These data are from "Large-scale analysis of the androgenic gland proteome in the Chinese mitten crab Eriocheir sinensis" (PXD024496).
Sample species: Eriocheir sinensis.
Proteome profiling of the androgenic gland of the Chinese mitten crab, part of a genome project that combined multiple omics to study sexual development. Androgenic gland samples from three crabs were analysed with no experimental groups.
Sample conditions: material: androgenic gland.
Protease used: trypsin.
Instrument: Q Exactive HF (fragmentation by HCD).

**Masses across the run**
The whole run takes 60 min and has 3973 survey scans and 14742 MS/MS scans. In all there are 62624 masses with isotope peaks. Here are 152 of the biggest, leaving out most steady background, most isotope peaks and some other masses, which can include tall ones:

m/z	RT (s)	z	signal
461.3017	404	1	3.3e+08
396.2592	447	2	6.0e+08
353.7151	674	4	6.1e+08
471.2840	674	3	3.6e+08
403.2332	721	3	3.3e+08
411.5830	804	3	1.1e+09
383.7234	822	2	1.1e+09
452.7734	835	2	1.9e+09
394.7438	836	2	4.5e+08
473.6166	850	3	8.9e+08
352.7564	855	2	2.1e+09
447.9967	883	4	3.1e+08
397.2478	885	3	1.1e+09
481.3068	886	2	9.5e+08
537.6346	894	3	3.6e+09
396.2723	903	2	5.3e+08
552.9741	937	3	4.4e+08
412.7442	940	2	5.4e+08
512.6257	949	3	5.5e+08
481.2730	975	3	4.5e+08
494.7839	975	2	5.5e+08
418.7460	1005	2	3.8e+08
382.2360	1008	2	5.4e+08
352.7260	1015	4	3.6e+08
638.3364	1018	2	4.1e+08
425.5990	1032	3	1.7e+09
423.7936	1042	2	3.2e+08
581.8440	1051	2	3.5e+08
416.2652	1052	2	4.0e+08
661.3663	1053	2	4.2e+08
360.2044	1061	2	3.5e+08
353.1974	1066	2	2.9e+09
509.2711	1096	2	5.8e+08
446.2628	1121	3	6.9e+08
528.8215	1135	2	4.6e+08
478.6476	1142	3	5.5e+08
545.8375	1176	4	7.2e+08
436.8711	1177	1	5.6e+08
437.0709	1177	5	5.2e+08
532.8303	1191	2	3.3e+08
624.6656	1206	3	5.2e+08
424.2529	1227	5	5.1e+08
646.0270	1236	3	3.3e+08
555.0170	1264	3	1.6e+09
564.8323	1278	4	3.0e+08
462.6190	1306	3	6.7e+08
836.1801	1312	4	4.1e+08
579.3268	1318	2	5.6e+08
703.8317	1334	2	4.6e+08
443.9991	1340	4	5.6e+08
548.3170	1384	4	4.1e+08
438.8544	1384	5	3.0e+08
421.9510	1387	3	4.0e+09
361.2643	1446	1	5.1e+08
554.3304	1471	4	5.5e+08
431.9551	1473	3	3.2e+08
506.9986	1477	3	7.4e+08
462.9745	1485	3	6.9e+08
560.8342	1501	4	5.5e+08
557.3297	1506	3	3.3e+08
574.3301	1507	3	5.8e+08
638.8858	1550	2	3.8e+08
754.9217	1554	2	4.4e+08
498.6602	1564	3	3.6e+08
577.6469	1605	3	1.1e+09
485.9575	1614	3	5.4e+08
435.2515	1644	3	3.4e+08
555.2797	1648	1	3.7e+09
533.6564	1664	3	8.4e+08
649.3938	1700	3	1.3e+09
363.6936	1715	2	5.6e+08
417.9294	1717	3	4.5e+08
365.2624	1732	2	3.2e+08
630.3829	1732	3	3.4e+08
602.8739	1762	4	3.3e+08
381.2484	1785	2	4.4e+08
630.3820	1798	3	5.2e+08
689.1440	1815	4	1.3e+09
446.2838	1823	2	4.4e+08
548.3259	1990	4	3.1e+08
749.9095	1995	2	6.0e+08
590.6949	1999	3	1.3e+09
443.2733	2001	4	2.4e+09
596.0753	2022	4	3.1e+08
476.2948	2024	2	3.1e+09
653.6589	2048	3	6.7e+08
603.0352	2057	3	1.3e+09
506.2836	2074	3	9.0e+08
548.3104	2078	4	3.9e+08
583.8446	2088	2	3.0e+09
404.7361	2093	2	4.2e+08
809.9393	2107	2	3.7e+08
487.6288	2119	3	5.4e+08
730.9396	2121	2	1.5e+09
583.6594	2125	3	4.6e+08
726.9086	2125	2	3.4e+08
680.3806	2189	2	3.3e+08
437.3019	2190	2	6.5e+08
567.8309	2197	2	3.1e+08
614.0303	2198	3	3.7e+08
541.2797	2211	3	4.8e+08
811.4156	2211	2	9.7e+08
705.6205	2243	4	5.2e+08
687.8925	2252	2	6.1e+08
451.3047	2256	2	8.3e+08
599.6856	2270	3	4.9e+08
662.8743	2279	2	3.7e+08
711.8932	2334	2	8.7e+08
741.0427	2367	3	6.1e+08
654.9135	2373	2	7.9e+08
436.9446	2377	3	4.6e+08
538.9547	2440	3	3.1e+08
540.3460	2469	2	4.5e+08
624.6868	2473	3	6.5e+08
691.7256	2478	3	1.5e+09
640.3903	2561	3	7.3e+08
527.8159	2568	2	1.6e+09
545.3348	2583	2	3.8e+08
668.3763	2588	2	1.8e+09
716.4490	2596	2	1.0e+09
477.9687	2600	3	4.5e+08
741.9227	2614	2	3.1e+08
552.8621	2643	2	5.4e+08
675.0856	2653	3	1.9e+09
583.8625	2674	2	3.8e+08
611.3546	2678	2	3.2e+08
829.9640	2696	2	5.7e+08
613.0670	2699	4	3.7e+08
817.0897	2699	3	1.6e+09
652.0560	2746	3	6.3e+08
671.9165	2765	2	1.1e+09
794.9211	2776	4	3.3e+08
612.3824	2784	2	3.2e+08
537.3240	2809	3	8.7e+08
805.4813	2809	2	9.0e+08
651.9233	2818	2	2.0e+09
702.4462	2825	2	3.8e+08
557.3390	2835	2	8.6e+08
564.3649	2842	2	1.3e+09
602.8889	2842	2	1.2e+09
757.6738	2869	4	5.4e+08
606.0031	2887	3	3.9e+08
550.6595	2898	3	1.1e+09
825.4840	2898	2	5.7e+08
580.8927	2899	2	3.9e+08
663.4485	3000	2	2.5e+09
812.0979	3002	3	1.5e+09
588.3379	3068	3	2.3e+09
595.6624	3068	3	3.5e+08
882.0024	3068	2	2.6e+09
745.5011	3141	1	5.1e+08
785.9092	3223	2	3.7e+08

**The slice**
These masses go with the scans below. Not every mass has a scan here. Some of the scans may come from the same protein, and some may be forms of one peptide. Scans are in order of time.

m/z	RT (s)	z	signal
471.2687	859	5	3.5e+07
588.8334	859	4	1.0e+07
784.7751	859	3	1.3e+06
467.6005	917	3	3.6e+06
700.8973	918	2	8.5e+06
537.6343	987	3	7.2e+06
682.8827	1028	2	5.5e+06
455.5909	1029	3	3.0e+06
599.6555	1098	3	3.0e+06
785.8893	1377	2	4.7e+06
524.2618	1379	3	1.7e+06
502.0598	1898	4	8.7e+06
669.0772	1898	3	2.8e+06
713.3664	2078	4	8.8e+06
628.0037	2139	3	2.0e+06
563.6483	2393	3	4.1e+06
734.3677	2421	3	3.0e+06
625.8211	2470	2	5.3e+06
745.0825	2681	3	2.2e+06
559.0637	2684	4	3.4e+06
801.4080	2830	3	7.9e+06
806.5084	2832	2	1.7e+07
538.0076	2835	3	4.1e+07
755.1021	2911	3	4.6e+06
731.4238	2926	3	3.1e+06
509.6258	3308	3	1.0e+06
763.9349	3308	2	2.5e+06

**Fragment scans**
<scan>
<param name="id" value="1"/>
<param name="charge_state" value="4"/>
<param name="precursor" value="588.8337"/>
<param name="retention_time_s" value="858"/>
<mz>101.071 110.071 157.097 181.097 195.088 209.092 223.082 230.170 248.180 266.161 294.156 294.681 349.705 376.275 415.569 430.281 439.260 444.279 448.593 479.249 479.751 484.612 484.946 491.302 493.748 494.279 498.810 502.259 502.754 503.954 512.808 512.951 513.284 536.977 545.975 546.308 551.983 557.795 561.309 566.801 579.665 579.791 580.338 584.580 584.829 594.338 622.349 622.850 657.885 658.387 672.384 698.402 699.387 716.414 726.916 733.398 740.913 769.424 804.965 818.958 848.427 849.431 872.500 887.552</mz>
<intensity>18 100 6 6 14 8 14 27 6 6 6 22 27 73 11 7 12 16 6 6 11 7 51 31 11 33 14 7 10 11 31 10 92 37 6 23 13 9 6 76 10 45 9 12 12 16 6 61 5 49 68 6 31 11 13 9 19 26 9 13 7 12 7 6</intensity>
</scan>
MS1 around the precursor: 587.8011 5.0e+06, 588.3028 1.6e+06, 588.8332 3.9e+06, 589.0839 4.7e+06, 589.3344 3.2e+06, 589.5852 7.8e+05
Hits:
- (tmt)-K(tmt)YHHYGVHGVQPDK(tmt) - 0.98
Protein: Cryptocyanin (A0A0A6ZD98, Eriocheir sinensis)
Identified fragments: 101.071 (Q immonium), 110.071 (H immonium), 157.097 (internal GV), 195.088 (internal HG), 230.170 (whole tag), 294.156 (internal GVH), 294.681 (y3++), 349.705 (y4-H2O++), 376.275 (y1+), 415.569 (b6+++), 444.279 (b3++), 448.593 (b7+++), 491.302 (y2+), 494.279 (b8+++), 512.808 (b4++), 513.284 (b9+++), 546.308 (b10+++), 584.580 (precursor-NH3++++), 584.829 (precursor-NH3++++ 13C), 594.338 (b5++), 622.850 (b6++), 672.384 (b7++), 698.402 (y4-H2O+), 699.387 (y4-NH3+), 716.414 (y4+), 740.913 (b8++), 769.424 (b9++), 818.958 (b10++), 872.500 (y6+), 887.552 (b3+)

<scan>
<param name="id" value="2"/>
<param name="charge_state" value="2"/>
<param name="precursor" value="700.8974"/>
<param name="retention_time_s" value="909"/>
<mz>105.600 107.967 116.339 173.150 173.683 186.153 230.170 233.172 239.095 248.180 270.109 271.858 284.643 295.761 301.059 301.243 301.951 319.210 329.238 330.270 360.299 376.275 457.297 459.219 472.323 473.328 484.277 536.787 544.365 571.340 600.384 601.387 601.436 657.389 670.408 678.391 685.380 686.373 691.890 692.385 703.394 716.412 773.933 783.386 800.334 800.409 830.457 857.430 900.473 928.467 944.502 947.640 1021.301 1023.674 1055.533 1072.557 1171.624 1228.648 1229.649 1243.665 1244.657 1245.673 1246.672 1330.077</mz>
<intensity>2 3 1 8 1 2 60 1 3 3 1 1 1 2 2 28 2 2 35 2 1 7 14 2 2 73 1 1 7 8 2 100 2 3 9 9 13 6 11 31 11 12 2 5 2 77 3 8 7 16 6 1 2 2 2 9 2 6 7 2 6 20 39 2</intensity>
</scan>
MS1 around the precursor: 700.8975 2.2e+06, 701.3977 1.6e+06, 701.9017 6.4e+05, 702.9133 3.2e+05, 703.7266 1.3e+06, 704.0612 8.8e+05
Hits:
- (tmt)-VQNNN(deam)GAPK(tmt) - 0.99
Protein: Cryptocyanin (A0A0A6ZD98, Eriocheir sinensis)
Identified fragments: 230.170 (whole tag), 301.243 (a1+), 329.238 (b1+), 376.275 (y1+), 457.297 (b2+), 473.328 (y2+), 536.787 (y8++), 544.365 (y3+), 571.340 (b3+), 601.387 (y4+), 657.389 (a4+), 685.380 (b4+), 691.890 (precursor-H2O++), 692.385 (precursor-NH3++), 716.412 (y5+), 783.386 (b5-NH3+), 800.409 (b5+), 830.457 (y6+), 857.430 (b6+), 900.473 (a7+), 928.467 (b7+), 944.502 (y7+), 1055.533 (y8-NH3+), 1072.557 (y8+)

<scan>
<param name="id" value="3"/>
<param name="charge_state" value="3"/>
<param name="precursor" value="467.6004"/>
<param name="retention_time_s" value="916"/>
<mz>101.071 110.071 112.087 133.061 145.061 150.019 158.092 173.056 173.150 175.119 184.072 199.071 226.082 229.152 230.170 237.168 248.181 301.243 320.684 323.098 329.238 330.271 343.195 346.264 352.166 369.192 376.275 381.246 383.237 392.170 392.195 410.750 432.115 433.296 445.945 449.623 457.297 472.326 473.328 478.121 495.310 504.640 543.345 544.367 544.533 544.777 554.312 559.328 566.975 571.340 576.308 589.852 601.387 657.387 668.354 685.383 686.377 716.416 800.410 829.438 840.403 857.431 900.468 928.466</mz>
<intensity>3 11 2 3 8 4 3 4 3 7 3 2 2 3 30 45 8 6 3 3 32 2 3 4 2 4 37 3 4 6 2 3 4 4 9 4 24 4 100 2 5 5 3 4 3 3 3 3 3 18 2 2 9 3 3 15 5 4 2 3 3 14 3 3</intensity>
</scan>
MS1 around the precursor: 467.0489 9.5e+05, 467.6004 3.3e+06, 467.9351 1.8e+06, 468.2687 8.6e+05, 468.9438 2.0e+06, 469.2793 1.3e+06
The same neutral mass as scan 2, in a different charge state and at about the same time. Shared peaks include that scan's b5+, b6+, b7+, y1+, y2+, y3+, y4+ and y5+.
Hits:
- (tmt)-VQNNN(deam)GAPK(tmt) - 0.99
Protein: Cryptocyanin (A0A0A6ZD98, Eriocheir sinensis)
Identified fragments: 101.071 (Q immonium), 145.061 (internal N(deam)G-CO), 173.056 (internal N(deam)G), 230.170 (whole tag), 237.168 (y2++), 301.243 (a1+), 329.238 (b1+), 376.275 (y1+), 457.297 (b2+), 473.328 (y2+), 543.345 (a3+), 544.367 (y3+), 554.312 (b3-NH3+), 571.340 (b3+), 601.387 (y4+), 657.387 (a4+), 668.354 (b4-NH3+), 685.383 (b4+), 716.416 (y5+), 800.410 (b5+), 829.438 (a6+), 840.403 (b6-NH3+), 857.431 (b6+), 900.468 (a7+), 928.466 (b7+)

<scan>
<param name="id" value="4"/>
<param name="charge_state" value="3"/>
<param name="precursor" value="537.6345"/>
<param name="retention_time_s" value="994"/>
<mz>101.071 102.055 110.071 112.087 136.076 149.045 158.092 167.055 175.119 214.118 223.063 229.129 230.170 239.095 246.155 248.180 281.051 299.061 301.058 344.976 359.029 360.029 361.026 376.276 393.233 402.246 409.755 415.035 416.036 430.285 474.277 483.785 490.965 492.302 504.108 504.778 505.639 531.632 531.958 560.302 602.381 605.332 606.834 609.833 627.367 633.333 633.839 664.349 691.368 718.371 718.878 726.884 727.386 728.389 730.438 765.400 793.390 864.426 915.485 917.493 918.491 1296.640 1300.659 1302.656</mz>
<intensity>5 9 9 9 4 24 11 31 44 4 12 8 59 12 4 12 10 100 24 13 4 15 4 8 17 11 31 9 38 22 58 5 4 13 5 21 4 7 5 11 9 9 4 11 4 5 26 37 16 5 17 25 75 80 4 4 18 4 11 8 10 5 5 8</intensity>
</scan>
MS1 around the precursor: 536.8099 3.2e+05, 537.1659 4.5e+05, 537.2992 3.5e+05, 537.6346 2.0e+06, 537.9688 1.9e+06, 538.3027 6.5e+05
Hits:
- (tmt)-YVGDEAQSK(tmt)R - 0.99
Protein: Skeletal muscle actin 1 (ActSK1, A0A0B5J9E4, Eriocheir sinensis)
Identified fragments: 101.071 (Q immonium), 102.055 (E immonium), 112.087 (R-NH3 immonium), 136.076 (Y immonium), 158.092 (y1-NH3+), 175.119 (y1+), 230.170 (whole tag), 393.233 (b1+), 409.755 (y5++), 474.277 (y6++), 492.302 (b2+), 531.632 (precursor-H2O+++), 531.958 (precursor-NH3+++), 560.302 (y8++), 602.381 (y3-NH3+), 609.833 (y9++), 664.349 (b4+), 730.438 (y4-NH3+), 765.400 (a5+), 793.390 (b5+), 864.426 (b6+)

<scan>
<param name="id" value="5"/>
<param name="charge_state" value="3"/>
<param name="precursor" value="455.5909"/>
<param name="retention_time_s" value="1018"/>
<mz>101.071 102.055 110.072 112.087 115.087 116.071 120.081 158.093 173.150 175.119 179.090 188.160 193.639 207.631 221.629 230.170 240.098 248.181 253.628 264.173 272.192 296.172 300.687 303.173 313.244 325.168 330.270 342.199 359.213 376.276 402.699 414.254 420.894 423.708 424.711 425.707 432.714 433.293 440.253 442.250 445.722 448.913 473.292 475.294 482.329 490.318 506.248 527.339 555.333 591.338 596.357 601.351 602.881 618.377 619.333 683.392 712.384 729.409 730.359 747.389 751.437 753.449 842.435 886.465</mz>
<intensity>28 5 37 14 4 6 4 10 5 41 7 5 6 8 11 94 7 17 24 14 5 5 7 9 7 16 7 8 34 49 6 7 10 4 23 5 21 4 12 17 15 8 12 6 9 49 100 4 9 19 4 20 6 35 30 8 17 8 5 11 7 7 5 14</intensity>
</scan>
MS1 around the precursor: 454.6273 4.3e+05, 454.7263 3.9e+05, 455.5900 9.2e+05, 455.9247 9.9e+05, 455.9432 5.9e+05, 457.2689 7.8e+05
Hits:
- (tmt)-EM(ox)LQQNK(tmt) - 0.99
Protein: Heat shock protein 83 (I6LKT2, Eriocheir sinensis)
Identified fragments: 101.071 (Q immonium), 102.055 (E immonium), 230.170 (whole tag), 359.213 (b1+), 376.276 (y1+), 442.250 (b2-CH4SO+), 473.292 (y2-NH3+), 490.318 (y2+), 506.248 (b2+), 555.333 (b3-CH4SO+), 591.338 (a3+), 601.351 (y3-NH3+), 618.377 (y3+), 619.333 (b3+), 683.392 (b4-CH4SO+), 729.409 (y4-NH3+), 730.359 (b4-NH3+), 747.389 (b4+)

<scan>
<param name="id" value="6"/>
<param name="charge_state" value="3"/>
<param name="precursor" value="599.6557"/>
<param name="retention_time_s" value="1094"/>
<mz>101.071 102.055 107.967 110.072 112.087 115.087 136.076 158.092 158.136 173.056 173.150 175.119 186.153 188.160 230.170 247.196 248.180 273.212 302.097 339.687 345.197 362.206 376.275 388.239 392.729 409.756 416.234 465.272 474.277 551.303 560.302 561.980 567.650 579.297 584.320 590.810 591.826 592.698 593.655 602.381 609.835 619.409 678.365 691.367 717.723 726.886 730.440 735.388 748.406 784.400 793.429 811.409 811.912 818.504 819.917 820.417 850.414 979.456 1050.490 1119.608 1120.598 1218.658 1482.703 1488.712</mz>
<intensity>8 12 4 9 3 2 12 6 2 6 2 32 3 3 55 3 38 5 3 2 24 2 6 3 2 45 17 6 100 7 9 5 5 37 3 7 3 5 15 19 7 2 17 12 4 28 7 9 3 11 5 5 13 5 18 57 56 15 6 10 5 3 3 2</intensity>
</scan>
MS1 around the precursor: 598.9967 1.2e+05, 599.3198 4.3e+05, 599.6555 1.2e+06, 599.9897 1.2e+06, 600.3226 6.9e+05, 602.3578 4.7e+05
Compared with scan 4, this peptide measures about 186.06 Da heavier. The peaks in common include scan 4's y1+, y5++, y6++, y8++ and y9++. Moved by the same mass: scan 4's b1+ to 579.297 (b3+ here), b2+ to 678.365 (b4+ here), b4+ to 850.414 (b6+ here), b5+ to 979.456 (b7+ here), b6+ to 1050.490 (b8+ here).
Hits:
- (tmt)-DAYVGDEAQSK(tmt)R - 0.99
Protein: Skeletal muscle actin 1 (ActSK1, A0A0B5J9E4, Eriocheir sinensis)
Identified fragments: 101.071 (Q immonium), 102.055 (E immonium), 112.087 (R-NH3 immonium), 136.076 (Y immonium), 158.092 (y1-NH3+), 173.056 (internal GD), 175.119 (y1+), 230.170 (whole tag), 302.097 (internal GDE), 345.197 (b1+), 388.239 (a2+), 409.756 (y5++), 416.234 (b2+), 465.272 (y6-H2O++), 474.277 (y6++), 551.303 (a3+), 560.302 (y8++), 579.297 (b3+), 593.655 (precursor-H2O+++), 602.381 (y3-NH3+), 609.835 (y9++), 619.409 (y3+), 678.365 (b4+), 691.367 (y10++), 726.886 (y11++), 730.440 (y4-NH3+), 735.388 (b5+), 818.504 (y5+), 850.414 (b6+), 979.456 (b7+), 1050.490 (b8+), 1218.658 (y9+)

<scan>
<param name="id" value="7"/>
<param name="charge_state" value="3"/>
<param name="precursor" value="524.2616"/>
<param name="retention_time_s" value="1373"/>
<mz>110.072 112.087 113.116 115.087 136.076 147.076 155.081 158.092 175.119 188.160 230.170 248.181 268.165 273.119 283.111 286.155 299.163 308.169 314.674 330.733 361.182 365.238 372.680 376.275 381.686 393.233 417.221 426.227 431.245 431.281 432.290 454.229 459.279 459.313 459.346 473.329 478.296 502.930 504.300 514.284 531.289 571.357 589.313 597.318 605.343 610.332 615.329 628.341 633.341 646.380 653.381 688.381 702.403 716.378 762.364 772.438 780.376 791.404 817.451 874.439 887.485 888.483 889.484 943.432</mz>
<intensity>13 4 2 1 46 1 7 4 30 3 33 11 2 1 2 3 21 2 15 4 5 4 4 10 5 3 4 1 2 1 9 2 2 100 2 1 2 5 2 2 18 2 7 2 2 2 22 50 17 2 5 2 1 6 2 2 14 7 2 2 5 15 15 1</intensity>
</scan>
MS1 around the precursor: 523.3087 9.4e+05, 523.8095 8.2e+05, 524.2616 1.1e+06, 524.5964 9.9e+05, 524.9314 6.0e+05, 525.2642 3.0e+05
Hits:
- (tmt)-SGGTTM(ox)YPGIADR - 0.99
Protein: a variant or close relative of Skeletal muscle actin 1 (ActSK1, A0A0B5J9E4, Eriocheir sinensis)
Identified fragments: 112.087 (R-NH3 immonium), 136.076 (Y immonium), 155.081 (internal PG), 158.092 (y1-NH3+), 175.119 (y1+), 230.170 (whole tag), 268.165 (internal PGI), 273.119 (y2-NH3+), 314.674 (y6++), 361.182 (y3+), 431.245 (b3+), 454.229 (internal PGIAD), 502.930 (precursor-CH4SO+++), 514.284 (b4-H2O+), 531.289 (y5+), 605.343 (a5+), 610.332 (y6-H2O+), 615.329 (b5-H2O+), 628.341 (y6+), 633.341 (b5+), 716.378 (b6-CH4SO+), 762.364 (b6-H2O+), 780.376 (b6+), 791.404 (y7+), 874.439 (y8-CH4SO+), 943.432 (b7+)

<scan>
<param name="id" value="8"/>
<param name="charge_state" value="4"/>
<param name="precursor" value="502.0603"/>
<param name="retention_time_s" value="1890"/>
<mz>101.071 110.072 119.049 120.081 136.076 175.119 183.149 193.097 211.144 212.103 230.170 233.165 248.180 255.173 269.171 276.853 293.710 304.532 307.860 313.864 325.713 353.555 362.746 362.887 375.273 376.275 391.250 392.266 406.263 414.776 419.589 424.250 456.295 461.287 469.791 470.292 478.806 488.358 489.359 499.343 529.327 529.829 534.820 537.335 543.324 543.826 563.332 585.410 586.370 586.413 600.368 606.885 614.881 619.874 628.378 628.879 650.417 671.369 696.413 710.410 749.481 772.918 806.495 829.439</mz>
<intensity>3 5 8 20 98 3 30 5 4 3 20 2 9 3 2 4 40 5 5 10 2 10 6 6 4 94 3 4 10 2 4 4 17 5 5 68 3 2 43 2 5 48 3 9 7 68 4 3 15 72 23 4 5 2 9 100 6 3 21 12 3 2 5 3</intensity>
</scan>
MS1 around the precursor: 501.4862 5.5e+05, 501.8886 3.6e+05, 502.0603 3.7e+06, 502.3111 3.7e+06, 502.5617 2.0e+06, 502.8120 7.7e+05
Hits:
- (tmt)-K(tmt)HSQFIGYPIK(tmt) - 0.99
Protein: Heat shock protein 83 (I6LKT2, Eriocheir sinensis)
Identified fragments: 101.071 (Q immonium), 110.072 (H immonium), 120.081 (F immonium), 136.076 (Y immonium), 183.149 (internal PI-CO), 211.144 (internal PI), 230.170 (whole tag), 293.710 (y3++), 313.864 (b4+++), 362.746 (b2++), 362.887 (b5+++), 376.275 (y1+), 406.263 (b3++), 419.589 (b7+++), 461.287 (b4-H2O++), 470.292 (b4++), 489.359 (y2+), 534.820 (b5-H2O++), 543.826 (b5++), 586.413 (y3+), 600.368 (b6++), 619.874 (b7-H2O++), 628.879 (b7++), 710.410 (b8++), 749.481 (y4+), 806.495 (y5+)

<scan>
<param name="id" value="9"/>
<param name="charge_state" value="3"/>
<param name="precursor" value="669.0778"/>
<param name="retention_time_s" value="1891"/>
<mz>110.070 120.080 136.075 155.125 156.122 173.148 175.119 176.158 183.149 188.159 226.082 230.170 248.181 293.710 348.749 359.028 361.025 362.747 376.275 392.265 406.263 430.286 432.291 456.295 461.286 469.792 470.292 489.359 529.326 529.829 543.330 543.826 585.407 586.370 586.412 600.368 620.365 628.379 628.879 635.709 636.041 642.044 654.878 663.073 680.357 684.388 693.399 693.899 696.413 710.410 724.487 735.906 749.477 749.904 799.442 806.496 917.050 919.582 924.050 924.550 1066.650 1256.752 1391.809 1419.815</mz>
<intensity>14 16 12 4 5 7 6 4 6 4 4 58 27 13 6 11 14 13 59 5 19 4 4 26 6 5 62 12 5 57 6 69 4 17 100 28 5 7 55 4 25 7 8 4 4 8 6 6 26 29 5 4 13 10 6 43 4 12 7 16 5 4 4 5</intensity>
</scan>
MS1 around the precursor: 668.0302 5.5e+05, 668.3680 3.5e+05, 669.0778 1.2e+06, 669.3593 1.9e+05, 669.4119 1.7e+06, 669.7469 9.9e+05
The same neutral mass as scan 8, in a different charge state and at about the same time. The peaks in common include that scan's b7++, b8++, y1+, y2+, y3+, y3++, y4+ and y5+.
Hits:
- (tmt)-K(tmt)HSQFIGYPIK(tmt) - 0.99
Protein: Heat shock protein 83 (I6LKT2, Eriocheir sinensis)
Identified fragments: 110.070 (H immonium), 120.080 (F immonium), 136.075 (Y immonium), 230.170 (whole tag), 293.710 (y3++), 362.747 (b2++), 376.275 (y1+), 406.263 (b3++), 461.286 (b4-H2O++), 470.292 (b4++), 489.359 (y2+), 543.826 (b5++), 586.412 (y3+), 600.368 (b6++), 620.365 (b7-NH3++), 628.879 (b7++), 663.073 (precursor-H2O+++), 710.410 (b8++), 724.487 (b2+), 749.477 (y4+), 806.496 (y5+), 919.582 (y6+), 1066.650 (y7+), 1256.752 (b7+), 1419.815 (b8+)

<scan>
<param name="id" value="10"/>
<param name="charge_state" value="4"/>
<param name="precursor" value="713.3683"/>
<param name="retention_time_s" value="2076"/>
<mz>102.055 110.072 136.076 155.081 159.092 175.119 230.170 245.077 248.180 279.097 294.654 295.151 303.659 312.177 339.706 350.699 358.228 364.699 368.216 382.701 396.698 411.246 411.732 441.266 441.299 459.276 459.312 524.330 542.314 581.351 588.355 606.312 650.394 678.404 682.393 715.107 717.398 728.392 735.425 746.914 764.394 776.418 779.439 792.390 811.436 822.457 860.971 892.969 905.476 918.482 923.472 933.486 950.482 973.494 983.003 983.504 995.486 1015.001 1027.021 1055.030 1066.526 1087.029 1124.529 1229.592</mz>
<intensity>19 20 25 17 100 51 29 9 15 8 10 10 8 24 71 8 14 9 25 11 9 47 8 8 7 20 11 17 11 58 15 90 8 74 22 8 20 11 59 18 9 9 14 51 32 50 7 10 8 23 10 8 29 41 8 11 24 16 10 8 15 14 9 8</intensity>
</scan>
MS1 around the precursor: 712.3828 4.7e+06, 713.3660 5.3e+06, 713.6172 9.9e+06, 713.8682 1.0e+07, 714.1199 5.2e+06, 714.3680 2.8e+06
Hits:
- (tmt)-QTM(ox)WITK(tmt)EEYDESGPGIVHR - 0.99
Protein: Skeletal muscle actin 1 (ActSK1, A0A0B5J9E4, Eriocheir sinensis)
Identified fragments: 102.055 (E immonium), 110.072 (H immonium), 136.076 (Y immonium), 155.081 (internal GP), 159.092 (W immonium), 175.119 (y1+), 230.170 (whole tag), 245.077 (internal DE), 279.097 (internal YD), 295.151 (y2-NH3+), 312.177 (y2+), 339.706 (y6++), 358.228 (b1+), 368.216 (y7++), 411.246 (y3+), 411.732 (y8++), 441.266 (b2-H2O+), 441.299 (internal TK(tmt)-H2O), 459.276 (b2+), 459.312 (internal TK(tmt)), 524.330 (y4+), 542.314 (b3-CH4SO+), 581.351 (y5+), 588.355 (internal TK(tmt)E), 606.312 (b3+), 678.404 (y6+), 682.393 (b7++), 717.398 (internal TK(tmt)EE), 728.392 (b4-CH4SO+), 735.425 (y7+), 746.914 (b8++), 764.394 (a4+), 792.390 (b4+), 811.436 (b9++), 822.457 (y8+), 892.969 (b10++), 905.476 (b5+), 933.486 (y9-H2O+), 950.482 (b11++), 973.494 (y15++), 1015.001 (b12++), 1066.526 (y10+), 1087.029 (b14++), 1229.592 (y11+)

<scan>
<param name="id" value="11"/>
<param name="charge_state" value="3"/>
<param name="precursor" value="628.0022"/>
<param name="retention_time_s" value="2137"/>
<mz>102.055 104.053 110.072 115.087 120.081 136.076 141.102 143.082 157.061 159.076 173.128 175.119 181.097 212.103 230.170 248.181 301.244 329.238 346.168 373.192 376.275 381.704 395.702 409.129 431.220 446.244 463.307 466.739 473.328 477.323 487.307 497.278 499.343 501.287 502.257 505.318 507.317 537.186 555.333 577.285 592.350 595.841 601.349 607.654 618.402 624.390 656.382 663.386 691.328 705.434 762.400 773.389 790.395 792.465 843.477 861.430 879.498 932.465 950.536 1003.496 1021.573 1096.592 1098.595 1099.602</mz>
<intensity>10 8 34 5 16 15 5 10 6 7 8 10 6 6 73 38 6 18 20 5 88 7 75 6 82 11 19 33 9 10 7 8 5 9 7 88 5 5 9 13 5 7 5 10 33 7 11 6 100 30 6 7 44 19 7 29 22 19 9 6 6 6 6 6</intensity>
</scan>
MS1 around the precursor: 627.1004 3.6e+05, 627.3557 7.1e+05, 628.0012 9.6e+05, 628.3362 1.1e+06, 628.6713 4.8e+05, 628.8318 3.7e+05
Hits:
- (tmt)-SEMNVAAASSSLEK(tmt) - 0.99
Protein: Skeletal muscle actin 1 (ActSK1, A0A0B5J9E4, Eriocheir sinensis)
Identified fragments: 102.055 (E immonium), 104.053 (M immonium), 115.087 (internal AA-CO), 143.082 (internal AA), 159.076 (internal AS), 230.170 (whole tag), 376.275 (y1+), 446.244 (b2+), 487.307 (y2-H2O+), 505.318 (y2+), 577.285 (b3+), 618.402 (y3+), 691.328 (b4+), 705.434 (y4+), 762.400 (a5+), 790.395 (b5+), 792.465 (y5+), 861.430 (b6+), 879.498 (y6+), 932.465 (b7+), 950.536 (y7+), 1021.573 (y8+)

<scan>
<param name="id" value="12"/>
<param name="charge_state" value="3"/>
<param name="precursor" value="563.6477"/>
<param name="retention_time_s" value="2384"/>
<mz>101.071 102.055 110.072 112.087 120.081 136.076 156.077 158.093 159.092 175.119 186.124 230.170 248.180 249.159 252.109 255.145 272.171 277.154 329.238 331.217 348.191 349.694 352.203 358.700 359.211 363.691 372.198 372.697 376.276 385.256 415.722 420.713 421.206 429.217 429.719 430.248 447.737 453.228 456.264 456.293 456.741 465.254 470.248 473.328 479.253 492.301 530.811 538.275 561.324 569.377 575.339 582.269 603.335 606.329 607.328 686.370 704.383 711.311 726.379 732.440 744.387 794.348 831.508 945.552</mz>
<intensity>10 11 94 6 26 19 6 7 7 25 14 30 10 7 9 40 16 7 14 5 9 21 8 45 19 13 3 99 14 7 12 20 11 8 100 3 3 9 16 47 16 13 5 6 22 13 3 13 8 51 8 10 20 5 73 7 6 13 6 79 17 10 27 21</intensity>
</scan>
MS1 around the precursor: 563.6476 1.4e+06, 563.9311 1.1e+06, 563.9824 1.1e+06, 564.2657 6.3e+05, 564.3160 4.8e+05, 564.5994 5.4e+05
Hits:
- (tmt)-VYN(deam)HNVYIALPR - 0.99
Protein: Cryptocyanin (A0A0A6ZD98, Eriocheir sinensis)
Identified fragments: 110.072 (H immonium), 112.087 (R-NH3 immonium), 136.076 (Y immonium), 158.093 (y1-NH3+), 175.119 (y1+), 230.170 (whole tag), 249.159 (internal YI-CO), 252.109 (internal HN), 255.145 (y2-NH3+), 272.171 (y2+), 277.154 (internal YI), 329.238 (b1+), 348.191 (internal YIA), 363.691 (b4-H2O++), 372.697 (b4++), 385.256 (y3+), 420.713 (b5-H2O++), 421.206 (b5-NH3++), 429.719 (b5++), 456.293 (y4+), 470.248 (b6-H2O++), 479.253 (b6++), 492.301 (b2+), 569.377 (y5+), 607.328 (b3+), 726.379 (b4-H2O+), 732.440 (y6+), 744.387 (b4+), 831.508 (y7+), 945.552 (y8+)

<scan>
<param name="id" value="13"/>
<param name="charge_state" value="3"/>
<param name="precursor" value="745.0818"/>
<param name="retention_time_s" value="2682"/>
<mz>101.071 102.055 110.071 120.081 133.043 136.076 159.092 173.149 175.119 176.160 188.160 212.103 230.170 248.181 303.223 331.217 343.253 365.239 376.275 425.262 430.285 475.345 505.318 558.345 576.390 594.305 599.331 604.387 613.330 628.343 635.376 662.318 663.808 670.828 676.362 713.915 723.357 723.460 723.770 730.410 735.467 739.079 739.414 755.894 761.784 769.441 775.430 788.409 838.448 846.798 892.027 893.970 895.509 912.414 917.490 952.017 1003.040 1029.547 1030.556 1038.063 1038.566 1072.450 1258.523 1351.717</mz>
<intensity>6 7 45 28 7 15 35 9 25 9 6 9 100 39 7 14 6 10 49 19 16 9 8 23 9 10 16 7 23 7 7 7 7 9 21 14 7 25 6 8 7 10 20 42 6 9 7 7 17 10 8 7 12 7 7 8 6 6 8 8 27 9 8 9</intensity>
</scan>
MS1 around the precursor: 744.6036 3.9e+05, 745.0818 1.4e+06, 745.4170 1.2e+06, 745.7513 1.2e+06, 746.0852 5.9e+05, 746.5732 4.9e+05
Hits:
- (tmt)-TVQPNLPSHLGDFTVK(tmt) with a sodium ion in place of a proton (+21.982 Da) (unlocalised) - 0.90
Protein: GC1qR (A0A193DUV2, Eriocheir sinensis)
Identified fragments: 101.071 (Q immonium), 110.071 (H immonium), 120.081 (F immonium), 212.103 (internal PN), 230.170 (whole tag), 303.223 (a1+), 331.217 (b1+), 376.275 (y1+), 430.285 (b2+), 475.345 (y2+), 558.345 (b3+), 576.390 (y3+), 676.362 (y10++), 723.460 (y4+), 739.079 (precursor-H2O+++), 739.414 (precursor-H2O+++ 13C), 755.894 (b12++), 769.441 (b5+), 838.448 (y13++), 893.970 (y14-NH3++), 917.490 (y6+), 952.017 (y15++), 1351.717 (y10+)

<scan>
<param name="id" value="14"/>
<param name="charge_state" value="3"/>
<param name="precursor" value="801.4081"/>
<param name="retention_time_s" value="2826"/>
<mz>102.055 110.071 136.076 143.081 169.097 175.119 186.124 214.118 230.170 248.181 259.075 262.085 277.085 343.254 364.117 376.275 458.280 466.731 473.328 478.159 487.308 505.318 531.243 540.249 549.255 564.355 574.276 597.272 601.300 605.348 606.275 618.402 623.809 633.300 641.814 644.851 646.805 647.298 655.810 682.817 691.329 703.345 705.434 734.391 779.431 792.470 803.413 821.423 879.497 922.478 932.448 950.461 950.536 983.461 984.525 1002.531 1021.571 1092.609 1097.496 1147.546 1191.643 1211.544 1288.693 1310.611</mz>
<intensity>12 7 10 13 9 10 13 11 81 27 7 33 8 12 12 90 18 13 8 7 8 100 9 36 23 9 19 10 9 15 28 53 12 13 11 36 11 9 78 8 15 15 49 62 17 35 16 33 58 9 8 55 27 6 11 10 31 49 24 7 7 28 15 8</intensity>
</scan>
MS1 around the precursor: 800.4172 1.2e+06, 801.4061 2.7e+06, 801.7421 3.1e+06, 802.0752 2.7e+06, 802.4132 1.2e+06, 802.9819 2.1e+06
Relative to scan 11, the neutral mass is about 520.22 Da heavier. Recurring here: that scan's y1+, y2+, y3+, y4+, y5+, y6+, y7+ and y8+. Moved by the same mass: scan 11's b3+ to 1097.496 (b7+ here), b4+ to 1211.544 (b8+ here), b5+ to 1310.611 (b9+ here).
Hits:
- (tmt)-LDFESEM(ox)NVAAASSSLEK(tmt) - 0.99
Protein: Skeletal muscle actin 1 (ActSK1, A0A0B5J9E4, Eriocheir sinensis)
Identified fragments: 102.055 (E immonium), 143.081 (internal AA), 186.124 (internal NV-CO), 214.118 (internal NV), 230.170 (whole tag), 259.075 (internal EM(ox)-H2O), 262.085 (internal M(ox)N), 277.085 (internal EM(ox)), 343.254 (b1+), 364.117 (internal SEM(ox)), 376.275 (y1+), 458.280 (b2+), 478.159 (internal SEM(ox)N), 487.308 (y2-H2O+), 505.318 (y2+), 605.348 (b3+), 618.402 (y3+), 644.851 (y11-NH3++), 705.434 (y4+), 734.391 (b4+), 792.470 (y5+), 803.413 (b5-H2O+), 821.423 (b5+), 879.497 (y6+), 932.448 (b6-H2O+), 950.461 (b6+), 950.536 (y7+), 1021.571 (y8+), 1092.609 (y9+), 1097.496 (b7+), 1147.546 (b8-CH4SO+), 1211.544 (b8+), 1288.693 (y11-NH3+), 1310.611 (b9+)

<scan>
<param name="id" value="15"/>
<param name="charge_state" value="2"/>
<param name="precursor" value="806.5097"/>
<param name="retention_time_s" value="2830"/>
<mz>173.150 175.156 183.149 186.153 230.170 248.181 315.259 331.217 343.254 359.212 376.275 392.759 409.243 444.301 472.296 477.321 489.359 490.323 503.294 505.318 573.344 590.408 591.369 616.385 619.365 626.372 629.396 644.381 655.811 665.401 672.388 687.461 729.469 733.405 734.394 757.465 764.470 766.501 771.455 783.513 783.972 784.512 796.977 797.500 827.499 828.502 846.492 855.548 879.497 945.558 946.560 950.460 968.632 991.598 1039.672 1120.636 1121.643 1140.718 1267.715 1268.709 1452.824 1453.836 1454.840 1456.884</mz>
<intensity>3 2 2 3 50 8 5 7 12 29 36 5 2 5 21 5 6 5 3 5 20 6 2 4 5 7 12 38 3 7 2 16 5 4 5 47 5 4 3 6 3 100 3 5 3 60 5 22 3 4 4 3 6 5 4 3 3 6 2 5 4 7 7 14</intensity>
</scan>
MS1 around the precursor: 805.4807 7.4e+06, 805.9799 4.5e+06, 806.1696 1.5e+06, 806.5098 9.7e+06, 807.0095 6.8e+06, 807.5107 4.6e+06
Hits:
- (tmt)-EITALAPPTIK(tmt) - 0.99
Protein: Skeletal muscle actin 1 (ActSK1, A0A0B5J9E4, Eriocheir sinensis)
Identified fragments: 230.170 (whole tag), 331.217 (a1+), 359.212 (b1+), 376.275 (y1+), 392.759 (y5++), 409.243 (internal PPTI), 444.301 (a2+), 472.296 (b2+), 489.359 (y2+), 573.344 (b3+), 590.408 (y3+), 616.385 (a4+), 626.372 (b4-H2O+), 644.381 (b4+), 687.461 (y4+), 729.469 (a5+), 757.465 (b5+), 766.501 (y5-H2O+), 784.512 (y5+), 797.500 (precursor-H2O++), 828.502 (b6+), 855.548 (y6+), 968.632 (y7+), 1039.672 (y8+), 1140.718 (y9+)

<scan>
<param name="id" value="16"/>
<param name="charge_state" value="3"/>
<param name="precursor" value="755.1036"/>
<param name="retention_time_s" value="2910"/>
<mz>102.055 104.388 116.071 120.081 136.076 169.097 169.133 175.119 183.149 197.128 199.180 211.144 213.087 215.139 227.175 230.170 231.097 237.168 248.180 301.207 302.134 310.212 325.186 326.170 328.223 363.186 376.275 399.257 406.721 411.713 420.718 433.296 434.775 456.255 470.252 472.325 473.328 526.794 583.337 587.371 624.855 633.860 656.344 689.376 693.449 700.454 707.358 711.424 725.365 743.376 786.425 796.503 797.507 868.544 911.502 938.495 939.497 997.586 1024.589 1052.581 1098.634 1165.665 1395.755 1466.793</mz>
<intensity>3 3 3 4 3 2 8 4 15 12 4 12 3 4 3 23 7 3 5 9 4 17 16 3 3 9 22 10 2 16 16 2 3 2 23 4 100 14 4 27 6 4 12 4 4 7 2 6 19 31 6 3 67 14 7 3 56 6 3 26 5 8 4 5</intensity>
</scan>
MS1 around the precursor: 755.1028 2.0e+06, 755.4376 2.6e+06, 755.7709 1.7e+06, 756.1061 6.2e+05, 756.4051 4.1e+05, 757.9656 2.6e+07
Hits:
- (tmt)-APEESPVLLTEAPLNPK(tmt) - 0.99
Protein: Skeletal muscle actin 1 (ActSK1, A0A0B5J9E4, Eriocheir sinensis)
Identified fragments: 102.055 (E immonium), 169.097 (internal AP), 169.133 (internal PV-CO), 183.149 (internal PL-CO), 197.128 (internal PV), 199.180 (internal LL-CO), 211.144 (internal PL), 213.087 (internal TE-H2O), 215.139 (internal LT), 227.175 (internal LL), 230.170 (whole tag), 231.097 (internal TE), 237.168 (y2++), 301.207 (b1+), 302.134 (internal TEA), 310.212 (internal PVL), 325.186 (internal PLN), 328.223 (internal LLT), 376.275 (y1+), 399.257 (y5++), 434.775 (y6++), 473.328 (y2+), 587.371 (y3+), 656.344 (b4+), 700.454 (y4+), 725.365 (b5-H2O+), 743.376 (b5+), 797.507 (y5+), 868.544 (y6+), 911.502 (a7+), 939.497 (b7+), 997.586 (y7+), 1024.589 (a8+), 1052.581 (b8+), 1098.634 (y8+), 1165.665 (b9+), 1395.755 (b11+), 1466.793 (b12+)

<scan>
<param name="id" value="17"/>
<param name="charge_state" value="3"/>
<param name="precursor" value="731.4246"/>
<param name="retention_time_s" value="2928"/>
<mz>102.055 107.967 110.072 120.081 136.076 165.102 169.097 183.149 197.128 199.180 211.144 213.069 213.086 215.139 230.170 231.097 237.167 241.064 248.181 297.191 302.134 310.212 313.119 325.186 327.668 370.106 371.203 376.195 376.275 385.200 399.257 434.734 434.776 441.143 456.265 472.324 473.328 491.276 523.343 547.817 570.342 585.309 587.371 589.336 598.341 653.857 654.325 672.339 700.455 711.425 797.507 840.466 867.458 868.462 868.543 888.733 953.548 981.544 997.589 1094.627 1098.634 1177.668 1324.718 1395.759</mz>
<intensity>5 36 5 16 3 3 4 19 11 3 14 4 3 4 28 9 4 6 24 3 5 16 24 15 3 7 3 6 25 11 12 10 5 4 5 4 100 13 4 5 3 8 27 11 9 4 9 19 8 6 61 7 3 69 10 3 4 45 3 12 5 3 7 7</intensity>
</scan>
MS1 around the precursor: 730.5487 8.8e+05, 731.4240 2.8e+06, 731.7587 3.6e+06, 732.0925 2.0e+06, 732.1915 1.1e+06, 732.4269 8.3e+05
Compared with scan 16, this peptide measures about 71.04 Da lighter. The peaks in common include that scan's y3+, y4+, y5+, y5++, y6+, y6++, y7+ and y8+. Moved by the same mass: that scan's b4+ to 585.309 (b3+ here), b5+ to 672.339 (b4+ here), b7+ to 868.462 (b6+ here), b8+ to 981.544 (b7+ here), b9+ to 1094.627 (b8+ here).
Hits:
- (tmt)-PEESPVLLTEAPLNPK(tmt) - 0.99
Protein: Skeletal muscle actin 1 (ActSK1, A0A0B5J9E4, Eriocheir sinensis)
Identified fragments: 102.055 (E immonium), 169.097 (internal AP), 183.149 (internal PL-CO), 197.128 (internal PV), 211.144 (internal PL), 213.086 (internal TE-H2O), 215.139 (internal LT), 230.170 (whole tag), 231.097 (internal TE), 237.167 (y2++), 302.134 (internal TEA), 310.212 (internal PVL), 325.186 (internal PLN), 376.275 (y1+), 399.257 (y5++), 434.776 (y6++), 456.265 (b2+), 473.328 (y2+), 570.342 (y3-NH3+), 585.309 (b3+), 587.371 (y3+), 654.325 (b4-H2O+), 672.339 (b4+), 700.455 (y4+), 797.507 (y5+), 840.466 (a6+), 868.462 (b6+), 868.543 (y6+), 953.548 (a7+), 981.544 (b7+), 997.589 (y7+), 1094.627 (b8+), 1098.634 (y8+), 1177.668 (b9-H2O+), 1324.718 (b10+), 1395.759 (b11+)

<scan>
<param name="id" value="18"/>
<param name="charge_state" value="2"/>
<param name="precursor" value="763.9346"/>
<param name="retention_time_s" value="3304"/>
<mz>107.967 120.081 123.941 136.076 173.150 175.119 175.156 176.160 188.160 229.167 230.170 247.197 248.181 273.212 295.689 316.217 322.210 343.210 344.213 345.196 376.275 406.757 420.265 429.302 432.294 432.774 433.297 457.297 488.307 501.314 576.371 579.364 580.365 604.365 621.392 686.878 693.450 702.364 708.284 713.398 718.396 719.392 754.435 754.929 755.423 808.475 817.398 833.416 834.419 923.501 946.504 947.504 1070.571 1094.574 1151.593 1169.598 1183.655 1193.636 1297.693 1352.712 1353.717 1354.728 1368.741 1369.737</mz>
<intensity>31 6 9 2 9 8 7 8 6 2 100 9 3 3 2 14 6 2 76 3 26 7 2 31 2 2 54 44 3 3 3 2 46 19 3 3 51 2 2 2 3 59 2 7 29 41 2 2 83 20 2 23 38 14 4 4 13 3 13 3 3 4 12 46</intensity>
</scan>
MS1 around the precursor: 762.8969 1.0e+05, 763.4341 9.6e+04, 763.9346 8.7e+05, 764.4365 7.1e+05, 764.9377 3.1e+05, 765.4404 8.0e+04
Hits:
- (tmt)-NIFDDIFGK(tmt) - 0.99
Protein: Anti-lipopolysaccharide factor 2 (ALF-2, D0V3Y7, Eriocheir sinensis)
Identified fragments: 120.081 (F immonium), 230.170 (whole tag), 316.217 (a1+), 344.213 (b1+), 376.275 (y1+), 429.302 (a2+), 433.297 (y2+), 457.297 (b2+), 576.371 (a3+), 580.365 (y3+), 604.365 (b3+), 693.450 (y4+), 702.364 (b4-NH3+), 719.392 (b4+), 754.929 (precursor-H2O++), 755.423 (precursor-NH3++), 808.475 (y5+), 817.398 (b5-NH3+), 834.419 (b5+), 923.501 (y6+), 947.504 (b6+), 1070.571 (y7+), 1094.574 (b7+), 1151.593 (b8+), 1183.655 (y8+)

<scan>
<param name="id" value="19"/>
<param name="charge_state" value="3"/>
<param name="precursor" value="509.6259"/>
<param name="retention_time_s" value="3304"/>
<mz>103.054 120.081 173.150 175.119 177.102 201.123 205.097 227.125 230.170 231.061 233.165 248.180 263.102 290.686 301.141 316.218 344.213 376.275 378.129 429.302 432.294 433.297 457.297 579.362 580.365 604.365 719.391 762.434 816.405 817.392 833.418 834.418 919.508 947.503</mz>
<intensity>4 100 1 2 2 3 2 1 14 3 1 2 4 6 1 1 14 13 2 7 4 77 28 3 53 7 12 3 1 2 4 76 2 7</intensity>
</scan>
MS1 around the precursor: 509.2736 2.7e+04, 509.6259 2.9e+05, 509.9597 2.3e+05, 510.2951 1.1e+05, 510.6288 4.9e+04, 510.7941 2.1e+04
The same neutral mass as scan 18, in a different charge state and at about the same time. Shared peaks include that scan's b2+, b3+, b4+, b5+, b6+, y1+, y2+ and y3+.
Hits:
- (tmt)-NIFDDIFGK(tmt) - 0.99
Protein: Anti-lipopolysaccharide factor 2 (ALF-2, D0V3Y7, Eriocheir sinensis)
Identified fragments: 120.081 (F immonium), 177.102 (internal FG-CO), 205.097 (internal FG), 230.170 (whole tag), 231.061 (internal DD), 263.102 (internal FD), 290.686 (y3++), 316.218 (a1+), 344.213 (b1+), 376.275 (y1+), 378.129 (internal FDD), 429.302 (a2+), 433.297 (y2+), 457.297 (b2+), 580.365 (y3+), 604.365 (b3+), 719.391 (b4+), 816.405 (b5-H2O+), 817.392 (b5-NH3+), 834.418 (b5+), 919.508 (a6+), 947.503 (b6+)

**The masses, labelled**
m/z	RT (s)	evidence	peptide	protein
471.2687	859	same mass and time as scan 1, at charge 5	(tmt)-K(tmt)YHHYGVHGVQPDK(tmt)	Cryptocyanin (A0A0A6ZD98)
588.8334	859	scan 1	(tmt)-K(tmt)YHHYGVHGVQPDK(tmt)	Cryptocyanin (A0A0A6ZD98)
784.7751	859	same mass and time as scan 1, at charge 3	(tmt)-K(tmt)YHHYGVHGVQPDK(tmt)	Cryptocyanin (A0A0A6ZD98)
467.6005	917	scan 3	(tmt)-VQNNN(deam)GAPK(tmt)	Cryptocyanin (A0A0A6ZD98)
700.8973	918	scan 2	(tmt)-VQNNN(deam)GAPK(tmt)	Cryptocyanin (A0A0A6ZD98)
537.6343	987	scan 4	(tmt)-YVGDEAQSK(tmt)R	ActSK1
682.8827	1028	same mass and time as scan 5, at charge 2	(tmt)-EM(ox)LQQNK(tmt)	Heat shock protein 83 (I6LKT2)
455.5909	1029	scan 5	(tmt)-EM(ox)LQQNK(tmt)	Heat shock protein 83 (I6LKT2)
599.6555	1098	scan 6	(tmt)-DAYVGDEAQSK(tmt)R	ActSK1
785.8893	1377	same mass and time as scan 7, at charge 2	(tmt)-SGGTTM(ox)YPGIADR	a variant or close relative of ActSK1
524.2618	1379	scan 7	(tmt)-SGGTTM(ox)YPGIADR	a variant or close relative of ActSK1
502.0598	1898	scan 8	(tmt)-K(tmt)HSQFIGYPIK(tmt)	Heat shock protein 83 (I6LKT2)
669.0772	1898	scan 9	(tmt)-K(tmt)HSQFIGYPIK(tmt)	Heat shock protein 83 (I6LKT2)
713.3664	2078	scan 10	(tmt)-QTM(ox)WITK(tmt)EEYDESGPGIVHR	ActSK1
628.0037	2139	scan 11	(tmt)-SEMNVAAASSSLEK(tmt)	ActSK1
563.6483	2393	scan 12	(tmt)-VYN(deam)HNVYIALPR	Cryptocyanin (A0A0A6ZD98)
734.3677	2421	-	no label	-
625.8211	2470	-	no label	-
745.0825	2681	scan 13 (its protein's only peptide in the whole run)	(tmt)-TVQPNLPSHLGDFTVK(tmt) and a sodium ion in place of a proton (+21.982 Da), position not fixed by the fragments	GC1qR (A0A193DUV2) (rests on one peptide)
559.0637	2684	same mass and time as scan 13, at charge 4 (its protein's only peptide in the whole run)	(tmt)-TVQPNLPSHLGDFTVK(tmt) and a sodium ion in place of a proton (+21.982 Da), position not fixed by the fragments	GC1qR (A0A193DUV2) (rests on one peptide)
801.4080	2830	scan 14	(tmt)-LDFESEM(ox)NVAAASSSLEK(tmt)	ActSK1
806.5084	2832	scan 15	(tmt)-EITALAPPTIK(tmt)	ActSK1
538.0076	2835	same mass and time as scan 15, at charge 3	(tmt)-EITALAPPTIK(tmt)	ActSK1
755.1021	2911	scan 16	(tmt)-APEESPVLLTEAPLNPK(tmt)	ActSK1
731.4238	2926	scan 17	(tmt)-PEESPVLLTEAPLNPK(tmt)	ActSK1
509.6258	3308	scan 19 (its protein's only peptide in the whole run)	(tmt)-NIFDDIFGK(tmt)	ALF-2 (rests on one peptide)
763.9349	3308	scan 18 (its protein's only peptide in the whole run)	(tmt)-NIFDDIFGK(tmt)	ALF-2 (rests on one peptide)

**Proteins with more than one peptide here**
- Scans 1, 2, 3 and 12: 3 peptides of Cryptocyanin (A0A0A6ZD98, Eriocheir sinensis). These scans cover residues 492-500, 623-636 and 666-677 of its 678 residues.
- Scans 4, 6, 7, 10, 11, 14, 15, 16 and 17: 9 peptides of Skeletal muscle actin 1 (ActSK1, A0A0B5J9E4, Eriocheir sinensis) or of its close relatives.
- Scans 5, 8 and 9: 2 peptides of Heat shock protein 83 (I6LKT2, Eriocheir sinensis). These scans cover residues 202-212 and 388-394 of its 718 residues.